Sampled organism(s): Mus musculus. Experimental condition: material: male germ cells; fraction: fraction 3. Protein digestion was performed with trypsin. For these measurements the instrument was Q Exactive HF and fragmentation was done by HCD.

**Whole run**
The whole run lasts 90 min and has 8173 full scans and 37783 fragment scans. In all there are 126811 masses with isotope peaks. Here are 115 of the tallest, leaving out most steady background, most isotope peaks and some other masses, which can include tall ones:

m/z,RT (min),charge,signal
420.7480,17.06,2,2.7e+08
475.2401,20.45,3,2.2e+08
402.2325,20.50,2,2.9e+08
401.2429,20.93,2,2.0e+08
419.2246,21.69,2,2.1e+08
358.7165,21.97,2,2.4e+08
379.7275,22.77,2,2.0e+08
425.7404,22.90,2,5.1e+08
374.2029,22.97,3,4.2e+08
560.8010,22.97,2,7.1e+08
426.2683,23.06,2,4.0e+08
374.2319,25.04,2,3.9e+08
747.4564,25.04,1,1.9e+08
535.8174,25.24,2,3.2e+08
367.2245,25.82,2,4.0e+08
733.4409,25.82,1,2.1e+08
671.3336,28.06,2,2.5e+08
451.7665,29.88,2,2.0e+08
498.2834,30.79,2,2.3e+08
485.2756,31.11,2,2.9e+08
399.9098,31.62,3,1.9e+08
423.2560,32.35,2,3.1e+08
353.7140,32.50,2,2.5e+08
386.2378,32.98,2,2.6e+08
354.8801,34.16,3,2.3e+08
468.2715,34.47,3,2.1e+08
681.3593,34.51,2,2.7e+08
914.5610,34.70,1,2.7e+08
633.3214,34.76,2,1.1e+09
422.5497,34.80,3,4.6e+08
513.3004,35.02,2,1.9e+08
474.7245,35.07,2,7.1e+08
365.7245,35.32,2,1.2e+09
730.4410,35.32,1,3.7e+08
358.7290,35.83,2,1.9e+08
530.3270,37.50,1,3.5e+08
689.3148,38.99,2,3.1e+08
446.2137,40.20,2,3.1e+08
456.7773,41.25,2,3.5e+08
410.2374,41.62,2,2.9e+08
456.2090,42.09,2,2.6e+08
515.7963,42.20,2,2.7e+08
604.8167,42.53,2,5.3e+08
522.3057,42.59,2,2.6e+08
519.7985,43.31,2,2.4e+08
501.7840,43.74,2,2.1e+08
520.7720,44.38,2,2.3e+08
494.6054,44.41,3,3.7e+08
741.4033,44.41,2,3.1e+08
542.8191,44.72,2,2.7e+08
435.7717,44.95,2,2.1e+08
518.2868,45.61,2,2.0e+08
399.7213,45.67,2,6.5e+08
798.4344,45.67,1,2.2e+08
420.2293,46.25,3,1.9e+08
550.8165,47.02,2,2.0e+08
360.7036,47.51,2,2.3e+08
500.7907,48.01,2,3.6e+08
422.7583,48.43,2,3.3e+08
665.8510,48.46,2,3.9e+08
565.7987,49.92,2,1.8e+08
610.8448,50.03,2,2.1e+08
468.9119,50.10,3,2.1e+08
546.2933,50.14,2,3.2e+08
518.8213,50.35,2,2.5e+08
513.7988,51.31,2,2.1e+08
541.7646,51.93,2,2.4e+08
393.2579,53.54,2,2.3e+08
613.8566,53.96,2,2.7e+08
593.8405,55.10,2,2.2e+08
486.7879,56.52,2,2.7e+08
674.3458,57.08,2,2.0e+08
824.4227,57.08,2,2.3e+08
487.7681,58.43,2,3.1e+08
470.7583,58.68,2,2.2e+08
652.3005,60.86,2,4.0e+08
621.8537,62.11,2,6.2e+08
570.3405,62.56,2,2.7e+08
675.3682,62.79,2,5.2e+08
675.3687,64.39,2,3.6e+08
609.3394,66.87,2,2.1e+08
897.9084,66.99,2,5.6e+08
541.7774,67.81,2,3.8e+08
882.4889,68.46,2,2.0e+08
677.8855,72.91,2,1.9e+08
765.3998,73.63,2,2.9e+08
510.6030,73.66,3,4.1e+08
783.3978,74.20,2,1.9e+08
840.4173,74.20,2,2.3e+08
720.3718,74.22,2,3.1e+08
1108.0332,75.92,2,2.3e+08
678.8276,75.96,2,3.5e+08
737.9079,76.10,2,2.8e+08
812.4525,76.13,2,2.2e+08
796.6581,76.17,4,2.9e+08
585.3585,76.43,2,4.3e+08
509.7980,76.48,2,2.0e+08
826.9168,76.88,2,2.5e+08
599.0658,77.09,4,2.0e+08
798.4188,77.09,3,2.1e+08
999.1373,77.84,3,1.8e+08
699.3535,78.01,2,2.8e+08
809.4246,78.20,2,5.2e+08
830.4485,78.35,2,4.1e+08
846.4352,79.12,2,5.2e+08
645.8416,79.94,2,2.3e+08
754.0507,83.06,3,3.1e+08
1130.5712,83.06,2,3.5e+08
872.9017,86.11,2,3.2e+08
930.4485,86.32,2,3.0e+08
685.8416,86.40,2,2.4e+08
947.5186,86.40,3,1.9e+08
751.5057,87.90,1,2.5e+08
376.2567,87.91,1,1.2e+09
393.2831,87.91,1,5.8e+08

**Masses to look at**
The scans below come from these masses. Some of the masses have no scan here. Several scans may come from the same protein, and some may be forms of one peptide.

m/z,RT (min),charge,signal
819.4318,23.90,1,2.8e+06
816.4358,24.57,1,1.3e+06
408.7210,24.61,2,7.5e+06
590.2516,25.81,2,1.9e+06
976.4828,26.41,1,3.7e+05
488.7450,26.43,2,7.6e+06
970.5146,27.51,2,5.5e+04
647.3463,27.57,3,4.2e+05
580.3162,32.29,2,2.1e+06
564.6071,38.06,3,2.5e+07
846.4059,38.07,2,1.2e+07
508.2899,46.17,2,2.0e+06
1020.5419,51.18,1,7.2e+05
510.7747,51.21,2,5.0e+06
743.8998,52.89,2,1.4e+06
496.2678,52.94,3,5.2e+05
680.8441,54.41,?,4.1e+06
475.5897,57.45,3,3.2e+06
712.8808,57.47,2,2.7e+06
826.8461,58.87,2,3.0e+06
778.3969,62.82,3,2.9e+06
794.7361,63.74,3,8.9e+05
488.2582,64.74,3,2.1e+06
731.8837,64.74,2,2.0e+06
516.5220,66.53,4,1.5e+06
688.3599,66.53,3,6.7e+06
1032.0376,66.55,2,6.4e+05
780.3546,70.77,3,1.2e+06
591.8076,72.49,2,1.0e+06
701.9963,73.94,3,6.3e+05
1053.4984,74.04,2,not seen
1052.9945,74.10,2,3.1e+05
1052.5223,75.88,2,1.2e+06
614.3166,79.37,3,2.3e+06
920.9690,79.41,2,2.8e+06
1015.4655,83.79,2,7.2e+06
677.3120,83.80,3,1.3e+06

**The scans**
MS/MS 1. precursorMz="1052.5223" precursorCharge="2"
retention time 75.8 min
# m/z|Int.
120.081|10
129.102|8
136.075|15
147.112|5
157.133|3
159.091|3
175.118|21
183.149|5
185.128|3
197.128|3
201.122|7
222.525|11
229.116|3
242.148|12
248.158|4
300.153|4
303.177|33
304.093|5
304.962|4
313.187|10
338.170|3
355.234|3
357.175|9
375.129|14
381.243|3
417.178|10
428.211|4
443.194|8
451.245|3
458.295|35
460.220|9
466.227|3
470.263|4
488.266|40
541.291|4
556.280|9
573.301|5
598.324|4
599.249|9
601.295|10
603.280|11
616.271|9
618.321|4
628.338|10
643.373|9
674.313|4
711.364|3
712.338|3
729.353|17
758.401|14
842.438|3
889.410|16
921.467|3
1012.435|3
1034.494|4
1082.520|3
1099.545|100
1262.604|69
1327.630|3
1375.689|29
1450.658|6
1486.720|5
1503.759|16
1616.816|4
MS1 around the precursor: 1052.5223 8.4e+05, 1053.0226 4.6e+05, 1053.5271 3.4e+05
Candidate peptides:
1. IGMDALQIYPISQANAN(deam)QR (probable, 85%)
2. IGMDALQIYPISQAN(deam)ANQR (outside chance, 15%)
The peaks do not settle the modification site.
From: Pre-mRNA-splicing factor ATP-dependent RNA helicase PRP16 (Dhx38, Q80X98)
Marked peaks for the first candidate: immonium Y (136.075); int. AL-CO (157.133); y1+ (175.118); int. AL (185.128); int. IS (201.122); int. LQ (242.148); int. DAL (300.153); y2+ (303.177); int. GMD (304.093); int. ALQ (313.187); int. LQI (355.234); int. GMDA (375.129); b4+ (417.178); int. DALQ (428.211); a6+ (573.301); b6+ (601.295); y5+ (603.280); y6+ (674.313); b7-NH3+ (712.338); b7+ (729.353); b8+ (842.438); y8+ (889.410); y10-NH3+ (1082.520); y10+ (1099.545); y11+ (1262.604); y12+ (1375.689); y13-NH3+ (1486.720); y13+ (1503.759); y14+ (1616.816)

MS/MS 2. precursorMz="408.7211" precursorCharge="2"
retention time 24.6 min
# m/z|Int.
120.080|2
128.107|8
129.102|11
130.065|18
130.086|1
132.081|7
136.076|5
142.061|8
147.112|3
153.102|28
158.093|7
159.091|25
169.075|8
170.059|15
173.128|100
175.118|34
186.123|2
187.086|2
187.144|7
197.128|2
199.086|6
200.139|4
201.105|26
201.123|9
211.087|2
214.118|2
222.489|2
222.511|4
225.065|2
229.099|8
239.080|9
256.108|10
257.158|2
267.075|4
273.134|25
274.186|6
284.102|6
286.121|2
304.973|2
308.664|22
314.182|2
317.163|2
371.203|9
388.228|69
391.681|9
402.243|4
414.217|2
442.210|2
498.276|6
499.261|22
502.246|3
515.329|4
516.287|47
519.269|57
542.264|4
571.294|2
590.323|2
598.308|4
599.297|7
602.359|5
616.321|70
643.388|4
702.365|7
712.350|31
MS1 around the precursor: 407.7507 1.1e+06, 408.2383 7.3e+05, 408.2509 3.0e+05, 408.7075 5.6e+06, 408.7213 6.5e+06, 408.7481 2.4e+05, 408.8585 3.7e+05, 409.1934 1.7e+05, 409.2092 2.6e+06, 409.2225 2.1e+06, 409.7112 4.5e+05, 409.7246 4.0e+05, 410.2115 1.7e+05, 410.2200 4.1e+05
Candidate peptides:
1. TVPMGGVR (secure, 99%)
From: Host cell factor 1 (Hcfc1, Q61191)
Marked peaks: y1-NH3+ (158.093); a2+ (173.128); y1+ (175.118); int. VP (197.128); int. PM-CO (201.105); b2+ (201.123); int. GGV (214.118); int. PM (229.099); y2-NH3+ (257.158); y2+ (274.186); int. PMG (286.121); y6++ (308.664); y3-NH3+ (314.182); y4-NH3+ (371.203); y4+ (388.228); int. PMGGV (442.210); y5-NH3+ (502.246); y5+ (519.269); y6-NH3+ (599.297); y6+ (616.321)

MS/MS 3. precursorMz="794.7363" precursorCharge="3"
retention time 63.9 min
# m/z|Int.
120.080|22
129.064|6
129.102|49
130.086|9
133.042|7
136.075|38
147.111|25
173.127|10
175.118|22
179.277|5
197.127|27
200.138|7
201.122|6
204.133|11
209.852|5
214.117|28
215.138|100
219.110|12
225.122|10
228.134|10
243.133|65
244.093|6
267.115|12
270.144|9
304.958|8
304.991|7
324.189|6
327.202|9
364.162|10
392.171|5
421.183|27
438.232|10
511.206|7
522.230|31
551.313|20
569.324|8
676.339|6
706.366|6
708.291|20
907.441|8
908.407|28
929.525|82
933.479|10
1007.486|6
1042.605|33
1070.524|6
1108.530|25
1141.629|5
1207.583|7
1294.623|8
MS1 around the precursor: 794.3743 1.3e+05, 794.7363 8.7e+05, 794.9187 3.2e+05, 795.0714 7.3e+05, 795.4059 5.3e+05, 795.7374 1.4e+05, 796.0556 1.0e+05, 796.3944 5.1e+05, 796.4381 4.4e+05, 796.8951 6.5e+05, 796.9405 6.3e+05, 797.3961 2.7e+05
Candidate peptides:
1. ELVNLINNHQVTVISGETGC(cam)GK (secure, 99%)
From: ATP-dependent DNA/RNA helicase DHX36 (Dhx36, Q8VHK9)
Marked peaks: y1-H2O+ (129.102); y1-NH3+ (130.086); immonium C(cam) (133.042); y1+ (147.111); int. VT-CO (173.127); int. NL-CO (200.138); int. VT (201.122); y2+ (204.133); int. VN (214.117); a2+ (215.138); b2-H2O+ (225.122); int. NL (228.134); b2+ (243.133); b3-H2O+ (324.189); int. LVN (327.202); y3+ (364.162); y4+ (421.183); b4-H2O+ (438.232); y5+ (522.230); b5-H2O+ (551.313); b5+ (569.324); y7+ (708.291); y17++ (907.441); y9+ (908.407); y10+ (1007.486); y20++ (1070.524); y11+ (1108.530); y12+ (1207.583)

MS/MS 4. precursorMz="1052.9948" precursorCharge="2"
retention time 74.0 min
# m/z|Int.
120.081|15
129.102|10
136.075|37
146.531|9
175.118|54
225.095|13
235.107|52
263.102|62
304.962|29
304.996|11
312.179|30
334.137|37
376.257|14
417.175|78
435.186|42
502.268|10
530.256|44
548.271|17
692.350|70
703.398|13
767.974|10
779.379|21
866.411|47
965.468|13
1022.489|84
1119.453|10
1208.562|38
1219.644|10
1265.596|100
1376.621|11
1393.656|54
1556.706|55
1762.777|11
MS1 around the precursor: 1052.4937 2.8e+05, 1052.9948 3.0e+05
Candidate peptides:
1. DFATLYQGWGVSSPGPEHR with an M+1 precursor (secure, 99%)
From: Zinc finger protein 516 (Znf516, Q7TSH3)
Marked peaks: immonium F (120.081); immonium Y (136.075); y1+ (175.118); a2+ (235.107); b2+ (263.102); y2+ (312.179); b3+ (334.137); b4-H2O+ (417.175); b4+ (435.186); b5-H2O+ (530.256); b5+ (548.271); y6+ (692.350); y7+ (779.379); y8+ (866.411); y9+ (965.468); y10+ (1022.489); y11+ (1208.562); y12+ (1265.596); y13-NH3+ (1376.621); y13+ (1393.656); y14+ (1556.706)

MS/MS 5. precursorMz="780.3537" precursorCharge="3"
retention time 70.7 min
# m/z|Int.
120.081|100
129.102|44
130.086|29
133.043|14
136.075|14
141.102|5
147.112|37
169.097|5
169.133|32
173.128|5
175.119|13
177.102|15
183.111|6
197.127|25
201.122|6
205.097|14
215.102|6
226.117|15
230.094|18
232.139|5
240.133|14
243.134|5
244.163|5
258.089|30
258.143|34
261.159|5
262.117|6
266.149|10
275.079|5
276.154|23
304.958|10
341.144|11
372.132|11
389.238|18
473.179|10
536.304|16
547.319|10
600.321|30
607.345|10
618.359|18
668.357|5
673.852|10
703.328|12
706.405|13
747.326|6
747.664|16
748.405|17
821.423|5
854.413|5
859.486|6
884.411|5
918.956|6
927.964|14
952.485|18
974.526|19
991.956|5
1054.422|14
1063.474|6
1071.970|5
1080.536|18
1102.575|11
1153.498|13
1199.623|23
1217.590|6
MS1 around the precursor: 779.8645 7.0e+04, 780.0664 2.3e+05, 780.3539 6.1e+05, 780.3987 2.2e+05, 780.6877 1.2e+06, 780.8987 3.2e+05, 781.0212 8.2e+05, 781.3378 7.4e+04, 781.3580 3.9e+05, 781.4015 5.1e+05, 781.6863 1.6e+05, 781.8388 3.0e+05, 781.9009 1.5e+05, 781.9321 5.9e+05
Candidate peptides:
1. VPC(cam)NTMFGSQHQMDVAFLEK (secure, 99%)
From: Pyridoxal-dependent decarboxylase domain-containing protein 1 (Pdxdc1, Q99K01)
Marked peaks: immonium F (120.081); y1-H2O+ (129.102); y1-NH3+ (130.086); immonium C(cam) (133.043); y1+ (147.112); a2+ (169.133); int. FG-CO (177.102); b2+ (197.127); int. FG (205.097); int. PC(cam)-CO (230.094); int. LE (243.134); int. PC(cam) (258.089); y2-H2O+ (258.143); int. FL (261.159); int. C(cam)N (275.079); y2+ (276.154); int. PC(cam)N (372.132); y3+ (389.238); int. PC(cam)NT (473.179); y4+ (536.304); y5+ (607.345); y6+ (706.405); y15++ (884.411); y8+ (952.485); y17++ (991.956); y18++ (1071.970); y9+ (1080.536); y10+ (1217.590)
Likely co-fragmented peptide: VDFPQDQLATLTGR, charge 2, m/z 780.90; its peaks: y1+ (175.119); b2+ (215.102); y2+ (232.139); y5+ (547.319); y6+ (618.359); y9+ (974.526); y10+ (1102.575)

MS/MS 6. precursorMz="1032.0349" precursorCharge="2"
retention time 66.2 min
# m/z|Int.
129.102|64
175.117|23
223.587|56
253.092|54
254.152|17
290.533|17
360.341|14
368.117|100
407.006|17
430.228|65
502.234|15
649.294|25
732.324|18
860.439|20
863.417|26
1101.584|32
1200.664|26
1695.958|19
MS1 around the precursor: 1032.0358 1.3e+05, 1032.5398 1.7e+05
Candidate peptides:
1. HDDPALTLVAGLTSNKPADK (probable, 90%)
From: Pyridoxal-dependent decarboxylase domain-containing protein 1 (Pdxdc1, Q99K01)
Marked peaks: y1-H2O+ (129.102); b2+ (253.092); b3+ (368.117); y4+ (430.228); b6+ (649.294); b7-H2O+ (732.324); y8+ (860.439); b8+ (863.417); y11+ (1101.584); y12+ (1200.664); y17+ (1695.958)

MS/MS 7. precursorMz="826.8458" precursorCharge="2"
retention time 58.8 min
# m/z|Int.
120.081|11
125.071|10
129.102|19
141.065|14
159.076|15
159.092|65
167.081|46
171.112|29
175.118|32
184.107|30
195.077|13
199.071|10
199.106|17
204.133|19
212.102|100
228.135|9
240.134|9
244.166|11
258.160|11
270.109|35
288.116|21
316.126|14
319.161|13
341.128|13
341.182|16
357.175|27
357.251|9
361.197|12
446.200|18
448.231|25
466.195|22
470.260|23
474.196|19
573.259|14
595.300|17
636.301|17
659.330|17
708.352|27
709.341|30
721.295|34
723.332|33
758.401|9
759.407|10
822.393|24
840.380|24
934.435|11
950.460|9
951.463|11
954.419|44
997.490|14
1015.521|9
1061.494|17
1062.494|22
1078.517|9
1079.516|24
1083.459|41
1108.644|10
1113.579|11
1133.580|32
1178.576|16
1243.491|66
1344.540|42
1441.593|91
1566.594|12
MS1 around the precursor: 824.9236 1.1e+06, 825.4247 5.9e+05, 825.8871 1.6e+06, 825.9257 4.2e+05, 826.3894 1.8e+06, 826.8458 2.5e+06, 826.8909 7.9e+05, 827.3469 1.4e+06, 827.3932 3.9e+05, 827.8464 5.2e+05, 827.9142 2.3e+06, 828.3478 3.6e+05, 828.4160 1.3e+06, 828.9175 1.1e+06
Candidate peptides:
1. PNPTC(cam)ENMNFSWR (secure, 99%)
From: RNA-binding protein FUS (Fus, P56959)
Marked peaks: immonium F (120.081); immonium W (159.092); int. PT-CO (171.112); y1+ (175.118); a2+ (184.107); b2-NH3+ (195.077); int. PT (199.106); b2+ (212.102); y2+ (361.197); y3+ (448.231); y4+ (595.300); y5+ (709.341); y11++ (721.295); y6+ (840.380); y7+ (954.419); y8+ (1083.459); y9+ (1243.491); y10+ (1344.540); y11+ (1441.593)

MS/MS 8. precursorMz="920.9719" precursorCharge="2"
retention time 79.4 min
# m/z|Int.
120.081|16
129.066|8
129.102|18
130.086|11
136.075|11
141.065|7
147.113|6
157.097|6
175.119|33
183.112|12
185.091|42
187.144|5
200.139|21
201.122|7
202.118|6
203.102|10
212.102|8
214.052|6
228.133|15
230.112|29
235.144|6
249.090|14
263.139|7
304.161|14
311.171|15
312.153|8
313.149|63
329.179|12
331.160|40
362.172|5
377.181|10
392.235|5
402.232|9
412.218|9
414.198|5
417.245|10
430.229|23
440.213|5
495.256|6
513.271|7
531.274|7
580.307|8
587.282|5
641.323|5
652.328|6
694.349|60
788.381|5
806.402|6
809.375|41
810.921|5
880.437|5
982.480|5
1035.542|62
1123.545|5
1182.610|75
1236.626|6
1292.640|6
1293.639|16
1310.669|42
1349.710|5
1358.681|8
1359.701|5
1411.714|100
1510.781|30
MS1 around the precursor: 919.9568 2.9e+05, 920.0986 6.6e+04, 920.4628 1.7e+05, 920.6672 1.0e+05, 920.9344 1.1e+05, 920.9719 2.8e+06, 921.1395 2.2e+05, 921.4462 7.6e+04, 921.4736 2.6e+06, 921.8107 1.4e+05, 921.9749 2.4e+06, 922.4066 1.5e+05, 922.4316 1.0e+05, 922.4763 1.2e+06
Candidate peptides:
1. TTQVTQFILDNYIER (secure, 99%)
From: ATP-dependent DNA/RNA helicase DHX36 (Dhx36, Q8VHK9)
Marked peaks: immonium F (120.081); immonium Y (136.075); y1+ (175.119); int. VT-H2O (183.112); b2-H2O+ (185.091); int. QV-CO (200.139); int. VT (201.122); int. TQ-CO (202.118); b2+ (203.102); int. TQ-H2O (212.102); int. QV (228.133); int. TQ (230.112); y2+ (304.161); int. TQV-H2O (311.171); b3-H2O+ (313.149); int. TQV (329.179); b3+ (331.160); int. TQF (377.181); a4+ (402.232); b4-H2O+ (412.218); y3+ (417.245); b4+ (430.229); b5+ (531.274); y4+ (580.307); b6-H2O+ (641.323); y5+ (694.349); b7+ (806.402); y6+ (809.375); y13-H2O++ (810.921); y8+ (1035.542); y9+ (1182.610); y10-NH3+ (1293.639); y10+ (1310.669); y11+ (1411.714); y12+ (1510.781)

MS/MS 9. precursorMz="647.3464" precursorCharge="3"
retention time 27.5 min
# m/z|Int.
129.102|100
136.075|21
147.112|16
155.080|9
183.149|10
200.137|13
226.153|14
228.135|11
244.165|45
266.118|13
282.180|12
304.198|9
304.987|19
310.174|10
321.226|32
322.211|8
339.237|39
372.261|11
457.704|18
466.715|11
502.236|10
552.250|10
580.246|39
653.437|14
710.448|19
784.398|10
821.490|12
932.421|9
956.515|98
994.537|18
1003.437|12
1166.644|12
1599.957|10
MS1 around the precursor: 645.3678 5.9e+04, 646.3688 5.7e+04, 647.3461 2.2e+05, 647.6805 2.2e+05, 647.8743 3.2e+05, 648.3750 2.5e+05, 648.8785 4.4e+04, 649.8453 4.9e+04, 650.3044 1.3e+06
Candidate peptides:
1. AGHGQEPPSAAVQGPLAKPK (probable, 90%)
From: Zinc finger protein 516 (Znf516, Q7TSH3)
Marked peaks: y1-H2O+ (129.102); y1+ (147.112); y2-H2O+ (226.153); y2+ (244.165); int. PLA (282.180); y3+ (372.261); b10-H2O++ (457.704); b10++ (466.715); b11++ (502.236); a6+ (552.250); b6+ (580.246); y6+ (653.437); y7+ (710.448); y8-NH3+ (821.490); b10+ (932.421)

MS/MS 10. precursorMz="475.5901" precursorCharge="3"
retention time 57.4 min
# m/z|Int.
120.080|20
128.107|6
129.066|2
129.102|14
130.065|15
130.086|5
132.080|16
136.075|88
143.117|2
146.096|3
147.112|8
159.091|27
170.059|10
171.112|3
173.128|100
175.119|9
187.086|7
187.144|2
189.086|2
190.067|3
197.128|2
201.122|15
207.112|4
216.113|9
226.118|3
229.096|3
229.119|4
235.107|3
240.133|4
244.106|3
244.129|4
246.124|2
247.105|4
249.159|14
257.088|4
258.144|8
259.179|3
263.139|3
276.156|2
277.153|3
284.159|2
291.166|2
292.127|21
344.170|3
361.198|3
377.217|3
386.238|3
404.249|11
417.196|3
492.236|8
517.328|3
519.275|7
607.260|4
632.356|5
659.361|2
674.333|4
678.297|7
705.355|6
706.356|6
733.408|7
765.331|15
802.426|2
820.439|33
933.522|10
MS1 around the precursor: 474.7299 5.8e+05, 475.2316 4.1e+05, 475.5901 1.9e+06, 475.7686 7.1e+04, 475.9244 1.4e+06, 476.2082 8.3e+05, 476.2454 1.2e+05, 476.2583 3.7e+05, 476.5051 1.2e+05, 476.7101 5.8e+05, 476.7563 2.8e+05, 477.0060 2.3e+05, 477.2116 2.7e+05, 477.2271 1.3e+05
Candidate peptides:
1. SLGAYISTLDKEK (secure, 99%)
From: Pyridoxal-dependent decarboxylase domain-containing protein 1 (Pdxdc1, Q99K01)
Marked peaks: int. GA (129.066); y1-H2O+ (129.102); y1-NH3+ (130.086); immonium Y (136.075); int. LG-CO (143.117); y1+ (147.112); int. LG (171.112); a2+ (173.128); int. ST (189.086); b2+ (201.122); int. AY-CO (207.112); int. LD (229.119); int. AY (235.107); b3-H2O+ (240.133); int. DK (244.129); int. YI-CO (249.159); b3+ (258.144); y2+ (276.156); int. YI (277.153); int. GAY (292.127); y3-H2O+ (386.238); y3+ (404.249); int. STLD (417.196); y4+ (519.275); y5+ (632.356); y6+ (733.408); y7-H2O+ (802.426); y7+ (820.439); y8+ (933.522)

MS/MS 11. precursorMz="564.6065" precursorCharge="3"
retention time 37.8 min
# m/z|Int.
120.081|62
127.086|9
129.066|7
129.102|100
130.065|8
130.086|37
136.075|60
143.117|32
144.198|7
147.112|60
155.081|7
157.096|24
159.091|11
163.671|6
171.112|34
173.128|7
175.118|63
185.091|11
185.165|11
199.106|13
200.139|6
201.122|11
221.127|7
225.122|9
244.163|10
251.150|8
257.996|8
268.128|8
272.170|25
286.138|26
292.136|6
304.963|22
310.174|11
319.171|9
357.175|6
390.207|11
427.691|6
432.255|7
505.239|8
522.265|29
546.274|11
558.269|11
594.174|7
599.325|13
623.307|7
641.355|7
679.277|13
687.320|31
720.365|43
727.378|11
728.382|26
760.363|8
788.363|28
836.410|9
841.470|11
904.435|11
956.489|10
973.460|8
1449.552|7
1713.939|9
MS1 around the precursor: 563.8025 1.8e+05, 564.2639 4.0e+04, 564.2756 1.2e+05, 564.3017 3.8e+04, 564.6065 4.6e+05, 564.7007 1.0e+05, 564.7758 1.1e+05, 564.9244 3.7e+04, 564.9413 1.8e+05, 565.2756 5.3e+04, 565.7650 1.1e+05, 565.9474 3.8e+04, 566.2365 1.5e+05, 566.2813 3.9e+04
Candidate peptides:
1. RSQWETPSPTPSYR (secure, 99%)
From: Pre-mRNA-splicing factor ATP-dependent RNA helicase PRP16 (Dhx38, Q80X98)
Marked peaks: immonium Y (136.075); immonium W (159.091); y1+ (175.118); int. TPS-H2O (268.128); int. TPS (286.138); y4-NH3+ (505.239); y4+ (522.265); b4+ (558.269); y5+ (623.307); b5+ (687.320); y6+ (720.365); b6+ (788.363); y8+ (904.435)

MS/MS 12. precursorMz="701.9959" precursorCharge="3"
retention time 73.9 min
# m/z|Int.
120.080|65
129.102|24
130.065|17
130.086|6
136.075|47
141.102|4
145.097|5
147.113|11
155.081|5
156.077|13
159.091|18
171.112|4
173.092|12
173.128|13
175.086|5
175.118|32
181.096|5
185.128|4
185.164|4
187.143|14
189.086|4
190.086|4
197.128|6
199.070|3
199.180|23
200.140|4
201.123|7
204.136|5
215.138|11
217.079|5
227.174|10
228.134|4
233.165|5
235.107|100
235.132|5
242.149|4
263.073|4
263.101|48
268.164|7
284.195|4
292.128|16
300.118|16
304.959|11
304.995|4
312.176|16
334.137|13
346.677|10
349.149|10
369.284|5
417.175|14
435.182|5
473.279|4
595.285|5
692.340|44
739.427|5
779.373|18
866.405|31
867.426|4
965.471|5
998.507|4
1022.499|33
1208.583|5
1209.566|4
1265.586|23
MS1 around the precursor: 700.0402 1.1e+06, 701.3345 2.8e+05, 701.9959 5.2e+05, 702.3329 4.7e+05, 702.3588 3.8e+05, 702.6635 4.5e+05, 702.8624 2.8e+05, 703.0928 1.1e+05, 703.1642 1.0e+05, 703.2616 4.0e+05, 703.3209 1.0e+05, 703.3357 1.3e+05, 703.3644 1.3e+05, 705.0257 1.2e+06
Candidate peptides:
1. DFATLYQGWGVSSPGPEHR (secure, 99%)
From: Zinc finger protein 516 (Znf516, Q7TSH3)
Marked peaks: immonium F (120.080); immonium Y (136.075); int. AT-CO (145.097); int. PG (155.081); immonium W (159.091); int. AT (173.092); y1+ (175.118); int. TL-CO (187.143); int. TL-H2O (197.128); int. TL (215.138); a2+ (235.107); b2+ (263.101); int. YQ (292.128); y2+ (312.176); b3+ (334.137); y6++ (346.677); int. YQG (349.149); b4-H2O+ (417.175); b4+ (435.182); y5+ (595.285); y6+ (692.340); y7+ (779.373); y8+ (866.405); y9+ (965.471); y10+ (1022.499); y11+ (1208.583); y12+ (1265.586)

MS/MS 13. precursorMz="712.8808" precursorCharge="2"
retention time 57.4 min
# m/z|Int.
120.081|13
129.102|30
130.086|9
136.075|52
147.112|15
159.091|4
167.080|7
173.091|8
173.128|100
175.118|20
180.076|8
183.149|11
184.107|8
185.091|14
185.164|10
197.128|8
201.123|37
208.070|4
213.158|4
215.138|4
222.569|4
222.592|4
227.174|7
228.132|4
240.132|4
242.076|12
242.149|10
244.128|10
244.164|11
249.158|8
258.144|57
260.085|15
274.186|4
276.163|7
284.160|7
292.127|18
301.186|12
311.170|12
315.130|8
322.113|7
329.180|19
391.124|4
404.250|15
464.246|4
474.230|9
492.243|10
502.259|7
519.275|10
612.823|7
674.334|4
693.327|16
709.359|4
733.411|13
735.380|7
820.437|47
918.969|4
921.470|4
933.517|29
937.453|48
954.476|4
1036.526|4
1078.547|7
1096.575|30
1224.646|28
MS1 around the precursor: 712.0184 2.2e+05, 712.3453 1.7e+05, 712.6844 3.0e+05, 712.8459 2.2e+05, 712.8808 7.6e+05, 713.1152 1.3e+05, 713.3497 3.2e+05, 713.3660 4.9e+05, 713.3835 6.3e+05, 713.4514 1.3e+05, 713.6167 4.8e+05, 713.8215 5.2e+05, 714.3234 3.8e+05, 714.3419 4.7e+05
Same neutral mass as scan 10, in a different charge state and at about the same time. Recurring here: scan 10's b2+, b3+, y1+, y3+, y4+, y6+, y7+ and y8+.
Candidate peptides:
1. SLGAYISTLDKEK (secure, 99%)
From: Pyridoxal-dependent decarboxylase domain-containing protein 1 (Pdxdc1, Q99K01)
Marked peaks: y1-H2O+ (129.102); y1-NH3+ (130.086); immonium Y (136.075); y1+ (147.112); a2+ (173.128); int. TL-H2O (197.128); b2+ (201.123); int. TL (215.138); b3-H2O+ (240.132); int. LGA (242.149); int. DK (244.128); b3+ (258.144); int. GAY (292.127); a4+ (301.186); b4-H2O+ (311.170); b4+ (329.180); y3+ (404.250); a5+ (464.246); b5-H2O+ (474.230); b5+ (492.243); y4-NH3+ (502.259); y4+ (519.275); y11++ (612.823); y6+ (733.411); y7+ (820.437); y8+ (933.517); y9+ (1096.575); y11+ (1224.646)

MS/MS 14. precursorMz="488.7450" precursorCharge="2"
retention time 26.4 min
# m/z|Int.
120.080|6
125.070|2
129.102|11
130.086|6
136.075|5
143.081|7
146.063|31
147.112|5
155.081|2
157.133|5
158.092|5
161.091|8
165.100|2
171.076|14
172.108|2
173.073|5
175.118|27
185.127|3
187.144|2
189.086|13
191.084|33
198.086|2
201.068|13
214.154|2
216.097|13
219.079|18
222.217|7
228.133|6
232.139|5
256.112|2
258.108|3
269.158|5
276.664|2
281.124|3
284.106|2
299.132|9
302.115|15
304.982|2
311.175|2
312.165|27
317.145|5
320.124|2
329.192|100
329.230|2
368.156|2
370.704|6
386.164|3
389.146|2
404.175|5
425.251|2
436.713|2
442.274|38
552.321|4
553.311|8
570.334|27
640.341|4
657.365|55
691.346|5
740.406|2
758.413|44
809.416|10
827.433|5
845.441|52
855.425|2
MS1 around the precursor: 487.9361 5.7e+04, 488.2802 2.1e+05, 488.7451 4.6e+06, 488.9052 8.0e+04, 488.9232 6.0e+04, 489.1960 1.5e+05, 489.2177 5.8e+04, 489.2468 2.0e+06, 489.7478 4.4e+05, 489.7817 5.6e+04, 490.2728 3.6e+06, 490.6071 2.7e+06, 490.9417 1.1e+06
Candidate peptides:
1. MSTSQIPGR (secure, 99%)
From: Casein kinase I isoform delta (Csnk1d, Q9DC28)
Marked peaks: int. PG (155.081); y1-NH3+ (158.092); int. ST-CO (161.091); int. ST-H2O (171.076); y1+ (175.118); int. ST (189.086); a2+ (191.084); int. SQ-H2O (198.086); b2-H2O+ (201.068); int. SQ (216.097); b2+ (219.079); y2+ (232.139); int. TSQ-H2O (299.132); b3-H2O+ (302.115); y3-NH3+ (312.165); int. TSQ (317.145); b3+ (320.124); y3+ (329.192); y7-H2O++ (370.704); b4-H2O+ (389.146); int. STSQ (404.175); y4-NH3+ (425.251); y4+ (442.274); y5-NH3+ (553.311); y5+ (570.334); y6-NH3+ (640.341); y6+ (657.365); y7-H2O+ (740.406); y7+ (758.413); y8-H2O+ (827.433); y8+ (845.441)

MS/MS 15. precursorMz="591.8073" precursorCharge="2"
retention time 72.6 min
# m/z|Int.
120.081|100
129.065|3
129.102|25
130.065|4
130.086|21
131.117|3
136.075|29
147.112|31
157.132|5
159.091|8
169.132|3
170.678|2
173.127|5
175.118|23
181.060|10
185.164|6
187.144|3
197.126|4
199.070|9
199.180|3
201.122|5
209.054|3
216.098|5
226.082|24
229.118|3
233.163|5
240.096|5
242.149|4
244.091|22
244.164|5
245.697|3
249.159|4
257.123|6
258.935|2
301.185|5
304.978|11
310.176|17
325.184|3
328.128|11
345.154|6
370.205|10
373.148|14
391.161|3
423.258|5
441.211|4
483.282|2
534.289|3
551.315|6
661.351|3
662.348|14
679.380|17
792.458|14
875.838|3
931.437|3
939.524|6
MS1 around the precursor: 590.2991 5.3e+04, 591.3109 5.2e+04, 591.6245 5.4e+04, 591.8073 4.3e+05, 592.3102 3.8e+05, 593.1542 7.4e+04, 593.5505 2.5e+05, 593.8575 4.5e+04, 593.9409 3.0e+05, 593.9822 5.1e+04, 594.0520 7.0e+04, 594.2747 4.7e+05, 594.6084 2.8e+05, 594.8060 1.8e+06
Candidate peptides:
1. ENFLQQLYK (secure, 99%)
From: AT-rich interactive domain-containing protein 4B (Arid4b, A2CG63)
Marked peaks: immonium F (120.081); y1-H2O+ (129.102); y1-NH3+ (130.086); immonium Y (136.075); y1+ (147.112); a2+ (216.098); b2-H2O+ (226.082); int. LQ (242.149); b2+ (244.091); int. QQ (257.123); y2+ (310.176); int. LQQ (370.205); b3-H2O+ (373.148); b3+ (391.161); y3+ (423.258); y4-NH3+ (534.289); y4+ (551.315); y5-NH3+ (662.348); y5+ (679.380); y6+ (792.458); y7+ (939.524)

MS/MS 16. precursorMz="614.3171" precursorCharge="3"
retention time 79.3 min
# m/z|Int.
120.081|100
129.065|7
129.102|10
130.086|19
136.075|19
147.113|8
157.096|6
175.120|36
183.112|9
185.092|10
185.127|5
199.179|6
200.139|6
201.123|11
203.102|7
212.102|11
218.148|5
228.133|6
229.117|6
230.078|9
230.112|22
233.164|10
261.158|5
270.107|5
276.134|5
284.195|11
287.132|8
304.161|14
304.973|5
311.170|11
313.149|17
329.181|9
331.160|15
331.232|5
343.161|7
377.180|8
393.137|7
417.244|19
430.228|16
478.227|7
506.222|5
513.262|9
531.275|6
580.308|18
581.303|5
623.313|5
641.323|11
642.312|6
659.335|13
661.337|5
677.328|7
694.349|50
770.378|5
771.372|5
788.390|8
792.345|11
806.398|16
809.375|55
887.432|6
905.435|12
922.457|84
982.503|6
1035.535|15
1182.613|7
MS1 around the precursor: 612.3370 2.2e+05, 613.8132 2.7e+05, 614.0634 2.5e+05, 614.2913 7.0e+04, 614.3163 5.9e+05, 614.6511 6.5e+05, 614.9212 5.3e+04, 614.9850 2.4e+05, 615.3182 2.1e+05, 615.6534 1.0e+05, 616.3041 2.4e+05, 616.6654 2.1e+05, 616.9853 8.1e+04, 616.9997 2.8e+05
The same neutral mass as scan 8, at another charge and at about the same time. Shared peaks include that scan's y1+, y2+, y3+, y4+, y5+, y6+, y8+ and y9+.
Candidate peptides:
1. TTQVTQFILDNYIER (secure, 99%)
From: ATP-dependent DNA/RNA helicase DHX36 (Dhx36, Q8VHK9)
Marked peaks: immonium F (120.081); immonium Y (136.075); y1+ (175.120); int. VT-H2O (183.112); b2-H2O+ (185.092); int. QV-CO (200.139); int. VT (201.123); b2+ (203.102); int. TQ-H2O (212.102); int. QV (228.133); int. LD (229.117); int. DN (230.078); int. TQ (230.112); int. FI-CO (233.164); int. FI (261.158); int. QF (276.134); y2-NH3+ (287.132); y2+ (304.161); int. TQV-H2O (311.170); b3-H2O+ (313.149); int. TQV (329.181); b3+ (331.160); int. LDN (343.161); int. TQF (377.180); int. DNY (393.137); y3+ (417.244); b4+ (430.228); int. LDNY (506.222); b5-H2O+ (513.262); b5+ (531.275); y4+ (580.308); b6-H2O+ (641.323); b6-NH3+ (642.312); b6+ (659.335); y5-NH3+ (677.328); y5+ (694.349); b7-H2O+ (788.390); y6-NH3+ (792.345); b7+ (806.398); y6+ (809.375); y7-NH3+ (905.435); y7+ (922.457); y8+ (1035.535); y9+ (1182.613)

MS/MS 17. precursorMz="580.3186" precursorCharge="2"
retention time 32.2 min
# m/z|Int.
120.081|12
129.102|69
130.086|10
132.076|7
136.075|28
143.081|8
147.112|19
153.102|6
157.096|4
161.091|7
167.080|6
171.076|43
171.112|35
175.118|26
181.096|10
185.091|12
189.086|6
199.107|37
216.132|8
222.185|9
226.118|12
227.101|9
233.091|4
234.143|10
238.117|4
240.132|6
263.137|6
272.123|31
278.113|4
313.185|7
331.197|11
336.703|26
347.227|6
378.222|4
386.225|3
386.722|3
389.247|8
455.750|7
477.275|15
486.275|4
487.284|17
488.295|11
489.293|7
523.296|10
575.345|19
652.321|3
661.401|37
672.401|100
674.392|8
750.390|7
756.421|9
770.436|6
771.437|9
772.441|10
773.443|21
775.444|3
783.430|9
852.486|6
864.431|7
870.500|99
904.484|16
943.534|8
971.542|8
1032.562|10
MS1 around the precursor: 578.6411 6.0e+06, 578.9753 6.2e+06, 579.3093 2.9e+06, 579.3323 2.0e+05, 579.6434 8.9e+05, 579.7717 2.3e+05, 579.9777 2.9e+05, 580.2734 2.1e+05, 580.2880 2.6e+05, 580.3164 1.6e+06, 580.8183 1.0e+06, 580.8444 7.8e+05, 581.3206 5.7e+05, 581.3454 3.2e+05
Candidate peptides:
1. STTPTPSVITR (secure, 99%)
From: Zinc finger protein 516 (Znf516, Q7TSH3)
Marked peaks: int. PS-CO (157.096); a2+ (161.091); int. PS-H2O (167.080); b2-H2O+ (171.076); int. TP-CO (171.112); y1+ (175.118); int. TP-H2O (181.096); int. PS (185.091); b2+ (189.086); int. TP (199.107); b3-H2O+ (272.123); y6++ (336.703); y7-H2O++ (378.222); y3+ (389.247); y9-H2O++ (477.275); y9++ (486.275); y5+ (575.345); y6+ (672.401); y7-NH3+ (756.421); y7+ (773.443); y8-H2O+ (852.486); y8+ (870.500); y9+ (971.542)

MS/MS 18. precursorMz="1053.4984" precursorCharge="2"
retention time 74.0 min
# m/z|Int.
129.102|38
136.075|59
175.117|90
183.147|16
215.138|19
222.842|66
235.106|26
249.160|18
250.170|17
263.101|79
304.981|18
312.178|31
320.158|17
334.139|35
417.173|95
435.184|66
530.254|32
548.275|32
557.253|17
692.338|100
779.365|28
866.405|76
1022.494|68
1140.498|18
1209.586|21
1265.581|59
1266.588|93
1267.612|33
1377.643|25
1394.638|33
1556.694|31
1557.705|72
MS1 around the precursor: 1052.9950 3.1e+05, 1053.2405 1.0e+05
Candidate peptides:
1. DFATLYQGWGVSSPGPEHR with an M+2 precursor (favoured, 70%)
2. DFATLYQ(deam)GWGVSSPGPEHR with an M+1 precursor (outside chance, 30%)
Either deamidation, or the instrument picked a heavier isotope.
From: Zinc finger protein 516 (Znf516, Q7TSH3)
Marked peaks for the first candidate: immonium Y (136.075); y1+ (175.117); int. TL (215.138); a2+ (235.106); b2+ (263.101); y2+ (312.178); int. FAT (320.158); b3+ (334.139); b4-H2O+ (417.173); b4+ (435.184); b5-H2O+ (530.254); b5+ (548.275); y6+ (692.338); y7+ (779.365); y8+ (866.405); y10+ (1022.494); y12+ (1265.581); y12+ 13C (1266.588); b13-H2O+ (1394.638); y14+ (1556.694); y14+ 13C (1557.705)

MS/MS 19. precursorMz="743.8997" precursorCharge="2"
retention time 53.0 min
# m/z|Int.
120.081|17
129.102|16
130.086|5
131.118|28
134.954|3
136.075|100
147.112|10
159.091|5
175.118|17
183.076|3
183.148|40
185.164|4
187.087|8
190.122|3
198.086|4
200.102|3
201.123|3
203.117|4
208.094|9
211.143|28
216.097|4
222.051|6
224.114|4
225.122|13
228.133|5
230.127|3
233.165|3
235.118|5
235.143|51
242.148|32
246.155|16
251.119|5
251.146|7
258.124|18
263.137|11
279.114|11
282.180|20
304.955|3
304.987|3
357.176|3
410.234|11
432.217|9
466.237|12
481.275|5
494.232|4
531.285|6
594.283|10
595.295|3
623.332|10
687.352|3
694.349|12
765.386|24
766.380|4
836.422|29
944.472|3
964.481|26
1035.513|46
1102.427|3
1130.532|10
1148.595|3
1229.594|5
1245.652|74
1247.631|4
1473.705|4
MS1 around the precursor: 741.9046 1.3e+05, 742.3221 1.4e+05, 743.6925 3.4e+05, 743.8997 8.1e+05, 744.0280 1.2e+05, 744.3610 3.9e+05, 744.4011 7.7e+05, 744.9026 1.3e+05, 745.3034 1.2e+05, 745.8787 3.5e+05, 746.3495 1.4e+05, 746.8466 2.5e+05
Candidate peptides:
1. LQPLAQAAYVGEAR (secure, 99%)
From: Programmed cell death 7 (Pdcd7, Q3U2X6)
Marked peaks: immonium Y (136.075); y1+ (175.118); int. PL-CO (183.148); int. AQ (200.102); int. PL (211.143); b2-NH3+ (225.122); int. YV-CO (235.143); b2+ (242.148); y2+ (246.155); int. YV (263.137); int. PLA (282.180); int. VGEA (357.176); y4+ (432.217); int. PLAQA (481.275); y5+ (531.285); y12++ (623.332); y13++ (687.352); y6+ (694.349); y7+ (765.386); y8+ (836.422); y9+ (964.481); y10+ (1035.513); y11+ (1148.595); y12+ (1245.652)

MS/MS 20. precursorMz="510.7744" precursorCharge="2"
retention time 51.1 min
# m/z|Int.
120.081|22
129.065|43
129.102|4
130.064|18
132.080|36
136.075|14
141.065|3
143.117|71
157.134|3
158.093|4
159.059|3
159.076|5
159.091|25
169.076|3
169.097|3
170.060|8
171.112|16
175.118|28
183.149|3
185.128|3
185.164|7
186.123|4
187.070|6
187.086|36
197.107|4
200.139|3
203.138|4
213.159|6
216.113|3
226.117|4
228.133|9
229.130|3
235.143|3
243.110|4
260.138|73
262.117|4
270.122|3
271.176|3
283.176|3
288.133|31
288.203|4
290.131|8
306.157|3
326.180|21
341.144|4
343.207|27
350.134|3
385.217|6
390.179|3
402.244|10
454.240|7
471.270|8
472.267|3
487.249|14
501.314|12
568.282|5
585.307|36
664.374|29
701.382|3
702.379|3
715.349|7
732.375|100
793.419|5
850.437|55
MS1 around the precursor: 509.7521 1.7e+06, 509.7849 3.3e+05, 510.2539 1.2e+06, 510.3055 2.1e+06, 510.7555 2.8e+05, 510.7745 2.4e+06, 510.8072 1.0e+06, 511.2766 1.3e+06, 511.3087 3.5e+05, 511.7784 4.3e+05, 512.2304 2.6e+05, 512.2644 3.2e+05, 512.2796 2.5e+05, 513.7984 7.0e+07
Candidate peptides:
1. GIGEYVNIR (secure, 99%)
From: Pre-mRNA-splicing factor ATP-dependent RNA helicase PRP16 (Dhx38, Q80X98)
Marked peaks: immonium Y (136.075); a2+ (143.117); y1-NH3+ (158.093); b2+ (171.112); y1+ (175.118); a3+ (200.139); b3+ (228.133); y2-NH3+ (271.176); y2+ (288.203); int. GEY (350.134); y3-NH3+ (385.217); y3+ (402.244); y4+ (501.314); y5+ (664.374); y6+ (793.419); y7+ (850.437)

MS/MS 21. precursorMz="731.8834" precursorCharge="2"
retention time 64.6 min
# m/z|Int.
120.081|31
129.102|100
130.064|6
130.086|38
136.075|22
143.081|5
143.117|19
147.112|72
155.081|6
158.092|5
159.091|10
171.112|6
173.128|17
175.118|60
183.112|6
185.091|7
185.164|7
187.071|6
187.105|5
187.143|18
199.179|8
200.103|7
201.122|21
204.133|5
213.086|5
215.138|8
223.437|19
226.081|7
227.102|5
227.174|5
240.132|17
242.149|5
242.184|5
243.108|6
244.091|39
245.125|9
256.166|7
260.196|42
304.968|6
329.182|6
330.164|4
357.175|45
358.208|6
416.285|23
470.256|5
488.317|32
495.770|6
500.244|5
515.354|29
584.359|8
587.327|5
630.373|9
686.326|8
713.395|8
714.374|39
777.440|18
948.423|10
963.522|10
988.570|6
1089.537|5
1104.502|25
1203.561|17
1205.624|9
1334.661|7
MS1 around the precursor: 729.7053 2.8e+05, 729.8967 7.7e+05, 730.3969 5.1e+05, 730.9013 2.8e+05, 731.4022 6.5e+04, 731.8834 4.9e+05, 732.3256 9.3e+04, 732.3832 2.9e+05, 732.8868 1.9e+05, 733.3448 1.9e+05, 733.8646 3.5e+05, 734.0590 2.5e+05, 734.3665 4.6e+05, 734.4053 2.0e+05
Candidate peptides:
1. KENQWFDVGVIK (secure, 99%)
From: Host cell factor 1 (Hcfc1, Q61191)
Marked peaks: immonium F (120.081); y1-H2O+ (129.102); y1-NH3+ (130.086); y1+ (147.112); immonium W (159.091); b2-H2O+ (240.132); y2-H2O+ (242.184); int. VGV (256.166); y2+ (260.196); y4+ (416.285); b4+ (500.244); y5+ (515.354); y6+ (630.373); b5+ (686.326); y7+ (777.440); b7+ (948.423); y8+ (963.522); b9+ (1104.502); b10+ (1203.561); y10+ (1205.624); y11+ (1334.661)

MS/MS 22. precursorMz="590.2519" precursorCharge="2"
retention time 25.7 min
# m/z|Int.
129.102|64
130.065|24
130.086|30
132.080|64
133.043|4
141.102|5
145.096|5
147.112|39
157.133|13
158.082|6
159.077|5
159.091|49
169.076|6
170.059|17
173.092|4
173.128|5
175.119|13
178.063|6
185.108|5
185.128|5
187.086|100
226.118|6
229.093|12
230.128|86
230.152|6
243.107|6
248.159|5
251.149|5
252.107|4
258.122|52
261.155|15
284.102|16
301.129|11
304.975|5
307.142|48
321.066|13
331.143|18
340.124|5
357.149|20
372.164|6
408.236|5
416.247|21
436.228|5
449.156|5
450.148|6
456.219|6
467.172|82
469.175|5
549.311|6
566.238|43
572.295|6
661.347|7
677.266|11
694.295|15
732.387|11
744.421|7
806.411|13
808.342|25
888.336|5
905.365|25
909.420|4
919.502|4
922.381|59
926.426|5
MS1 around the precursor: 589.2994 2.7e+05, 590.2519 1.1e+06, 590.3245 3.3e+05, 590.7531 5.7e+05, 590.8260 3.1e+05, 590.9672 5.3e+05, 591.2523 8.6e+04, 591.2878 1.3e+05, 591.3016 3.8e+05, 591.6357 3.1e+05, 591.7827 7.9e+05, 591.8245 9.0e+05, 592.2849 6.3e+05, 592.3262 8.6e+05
Candidate peptides:
1. AWNNQVC(cam)C(cam)K (secure, 99%)
From: Host cell factor 1 (Hcfc1, Q61191)
Marked peaks: y1-H2O+ (129.102); y1-NH3+ (130.086); immonium C(cam) (133.043); y1+ (147.112); immonium W (159.091); int. NN (229.093); a2+ (230.128); int. NQ (243.107); b2+ (258.122); int. WN (301.129); y2+ (307.142); int. C(cam)C(cam) (321.066); int. NNQ (357.149); b3+ (372.164); y3-NH3+ (450.148); int. NNQV (456.219); y3+ (467.172); y4+ (566.238); y5-NH3+ (677.266); y5+ (694.295); y6+ (808.342); y7+ (922.381)
Likely co-fragmented peptide: IANHLQELNK, charge 2, m/z 590.32; its peaks: b2+ (185.128); y2+ (261.155); b4+ (436.228); b5+ (549.311); y6+ (744.421); b7+ (806.411)

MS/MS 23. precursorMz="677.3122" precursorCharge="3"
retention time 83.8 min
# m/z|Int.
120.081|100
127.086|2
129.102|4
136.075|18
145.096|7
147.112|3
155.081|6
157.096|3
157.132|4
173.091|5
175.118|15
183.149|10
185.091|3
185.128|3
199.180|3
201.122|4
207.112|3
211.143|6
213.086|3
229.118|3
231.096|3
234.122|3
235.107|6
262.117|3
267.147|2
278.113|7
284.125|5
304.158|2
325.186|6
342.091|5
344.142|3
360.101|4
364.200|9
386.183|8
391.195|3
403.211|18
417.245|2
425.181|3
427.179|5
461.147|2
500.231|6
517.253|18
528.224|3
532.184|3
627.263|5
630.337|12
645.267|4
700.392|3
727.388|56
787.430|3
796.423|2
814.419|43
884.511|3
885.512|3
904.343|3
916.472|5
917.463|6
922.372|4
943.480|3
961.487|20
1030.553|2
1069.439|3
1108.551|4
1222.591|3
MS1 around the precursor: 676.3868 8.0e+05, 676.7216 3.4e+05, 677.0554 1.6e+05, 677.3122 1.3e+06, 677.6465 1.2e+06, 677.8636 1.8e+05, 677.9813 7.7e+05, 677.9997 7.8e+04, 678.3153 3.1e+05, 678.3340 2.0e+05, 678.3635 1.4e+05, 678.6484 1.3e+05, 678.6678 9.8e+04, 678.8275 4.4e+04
Candidate peptides:
1. ATEN(deam)DIYNFFSPLNPMR (probable, 95%)
From: Heterogeneous nuclear ribonucleoprotein H2 (Hnrnph2, P70333)
Marked peaks: immonium F (120.081); immonium Y (136.075); a2+ (145.096); b2-H2O+ (155.081); int. SP-CO (157.096); b2+ (173.091); y1+ (175.118); int. PL-CO (183.149); int. SP (185.091); int. DI-CO (201.122); int. FS-CO (207.112); int. PL (211.143); int. TE-H2O (213.086); int. DI (229.118); int. TE (231.096); int. NF-CO (234.122); int. FS (235.107); int. NF (262.117); int. YN (278.113); b3-H2O+ (284.125); int. PLN (325.186); int. EN(deam)D-H2O (342.091); int. N(deam)DI (344.142); int. EN(deam)D (360.101); y6++ (364.200); y3-NH3+ (386.183); int. IYN (391.195); y3+ (403.211); int. YNF (425.181); int. TEN(deam)D (461.147); y4-NH3+ (500.231); y4+ (517.253); b5+ (532.184); b6-H2O+ (627.263); y5+ (630.337); b6+ (645.267); y6+ (727.388); y7+ (814.419); b8+ (922.372); y8-H2O+ (943.480); y8+ (961.487); b9+ (1069.439); y9+ (1108.551); y10+ (1222.591)

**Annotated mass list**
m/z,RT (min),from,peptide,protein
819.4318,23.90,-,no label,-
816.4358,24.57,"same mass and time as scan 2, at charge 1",TVPMGGVR,Hcfc1
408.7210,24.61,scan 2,TVPMGGVR,Hcfc1
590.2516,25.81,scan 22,AWNNQVC(cam)C(cam)K,Hcfc1
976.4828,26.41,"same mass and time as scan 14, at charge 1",MSTSQIPGR,Csnk1d
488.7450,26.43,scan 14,MSTSQIPGR,Csnk1d
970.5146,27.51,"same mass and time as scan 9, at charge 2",AGHGQEPPSAAVQGPLAKPK,Znf516
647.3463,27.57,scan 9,AGHGQEPPSAAVQGPLAKPK,Znf516
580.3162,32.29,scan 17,STTPTPSVITR,Znf516
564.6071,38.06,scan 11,RSQWETPSPTPSYR,Dhx38
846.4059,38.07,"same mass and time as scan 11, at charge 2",RSQWETPSPTPSYR,Dhx38
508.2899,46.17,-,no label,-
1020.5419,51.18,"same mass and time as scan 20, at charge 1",GIGEYVNIR,Dhx38
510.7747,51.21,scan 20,GIGEYVNIR,Dhx38
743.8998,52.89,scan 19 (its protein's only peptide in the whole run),LQPLAQAAYVGEAR,Pdcd7 (rests on one peptide)
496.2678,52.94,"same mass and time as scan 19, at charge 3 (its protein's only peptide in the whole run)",LQPLAQAAYVGEAR,Pdcd7 (rests on one peptide)
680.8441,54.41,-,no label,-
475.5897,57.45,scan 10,SLGAYISTLDKEK,Pdxdc1
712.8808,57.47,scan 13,SLGAYISTLDKEK,Pdxdc1
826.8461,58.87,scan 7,PNPTC(cam)ENMNFSWR,Fus
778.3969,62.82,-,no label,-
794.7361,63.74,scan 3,ELVNLINNHQVTVISGETGC(cam)GK,Dhx36
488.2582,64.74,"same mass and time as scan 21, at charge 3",KENQWFDVGVIK,Hcfc1
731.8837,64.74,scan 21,KENQWFDVGVIK,Hcfc1
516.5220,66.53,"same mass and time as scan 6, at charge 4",HDDPALTLVAGLTSNKPADK,Pdxdc1
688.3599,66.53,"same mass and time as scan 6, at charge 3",HDDPALTLVAGLTSNKPADK,Pdxdc1
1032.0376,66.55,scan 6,HDDPALTLVAGLTSNKPADK,Pdxdc1
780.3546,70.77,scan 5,VPC(cam)NTMFGSQHQMDVAFLEK,Pdxdc1
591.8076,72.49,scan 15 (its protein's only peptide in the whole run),ENFLQQLYK,Arid4b (rests on one peptide)
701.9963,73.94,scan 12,DFATLYQGWGVSSPGPEHR,Znf516
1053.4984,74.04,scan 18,DFATLYQGWGVSSPGPEHR with an M+2 precursor (uncertain),Znf516
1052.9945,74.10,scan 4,DFATLYQGWGVSSPGPEHR with an M+1 precursor,Znf516
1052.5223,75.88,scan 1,IGMDALQIYPISQANAN(deam)QR (site uncertain),Dhx38
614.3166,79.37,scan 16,TTQVTQFILDNYIER,Dhx36
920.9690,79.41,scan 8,TTQVTQFILDNYIER,Dhx36
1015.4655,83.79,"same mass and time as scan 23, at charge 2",ATEN(deam)DIYNFFSPLNPMR,Hnrnph2
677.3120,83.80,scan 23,ATEN(deam)DIYNFFSPLNPMR,Hnrnph2

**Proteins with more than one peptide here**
- Scans 1, 11 and 20: 3 peptides of Pre-mRNA-splicing factor ATP-dependent RNA helicase PRP16 (Dhx38, Q80X98). These scans cover residues 228-241, 836-854 and 1087-1095 of its 1228 residues.
- Scans 2, 21 and 22: 3 peptides of Host cell factor 1 (Hcfc1, Q61191). These scans cover residues 346-354, 848-855 and 1818-1829 of its 2045 residues.
- Scans 3, 8 and 16: 2 peptides of ATP-dependent DNA/RNA helicase DHX36 (Dhx36, Q8VHK9). These scans cover residues 208-244 of its 1001 residues.
- Scans 4, 9, 12, 17 and 18: 3 peptides of Zinc finger protein 516 (Znf516, Q7TSH3). These scans cover residues 883-902, 921-931 and 1057-1075 of its 1157 residues.
- Scans 5, 6, 10 and 13: 3 peptides of Pyridoxal-dependent decarboxylase domain-containing protein 1 (Pdxdc1, Q99K01). These scans cover residues 97-109, 204-223 and 316-335 of its 787 residues.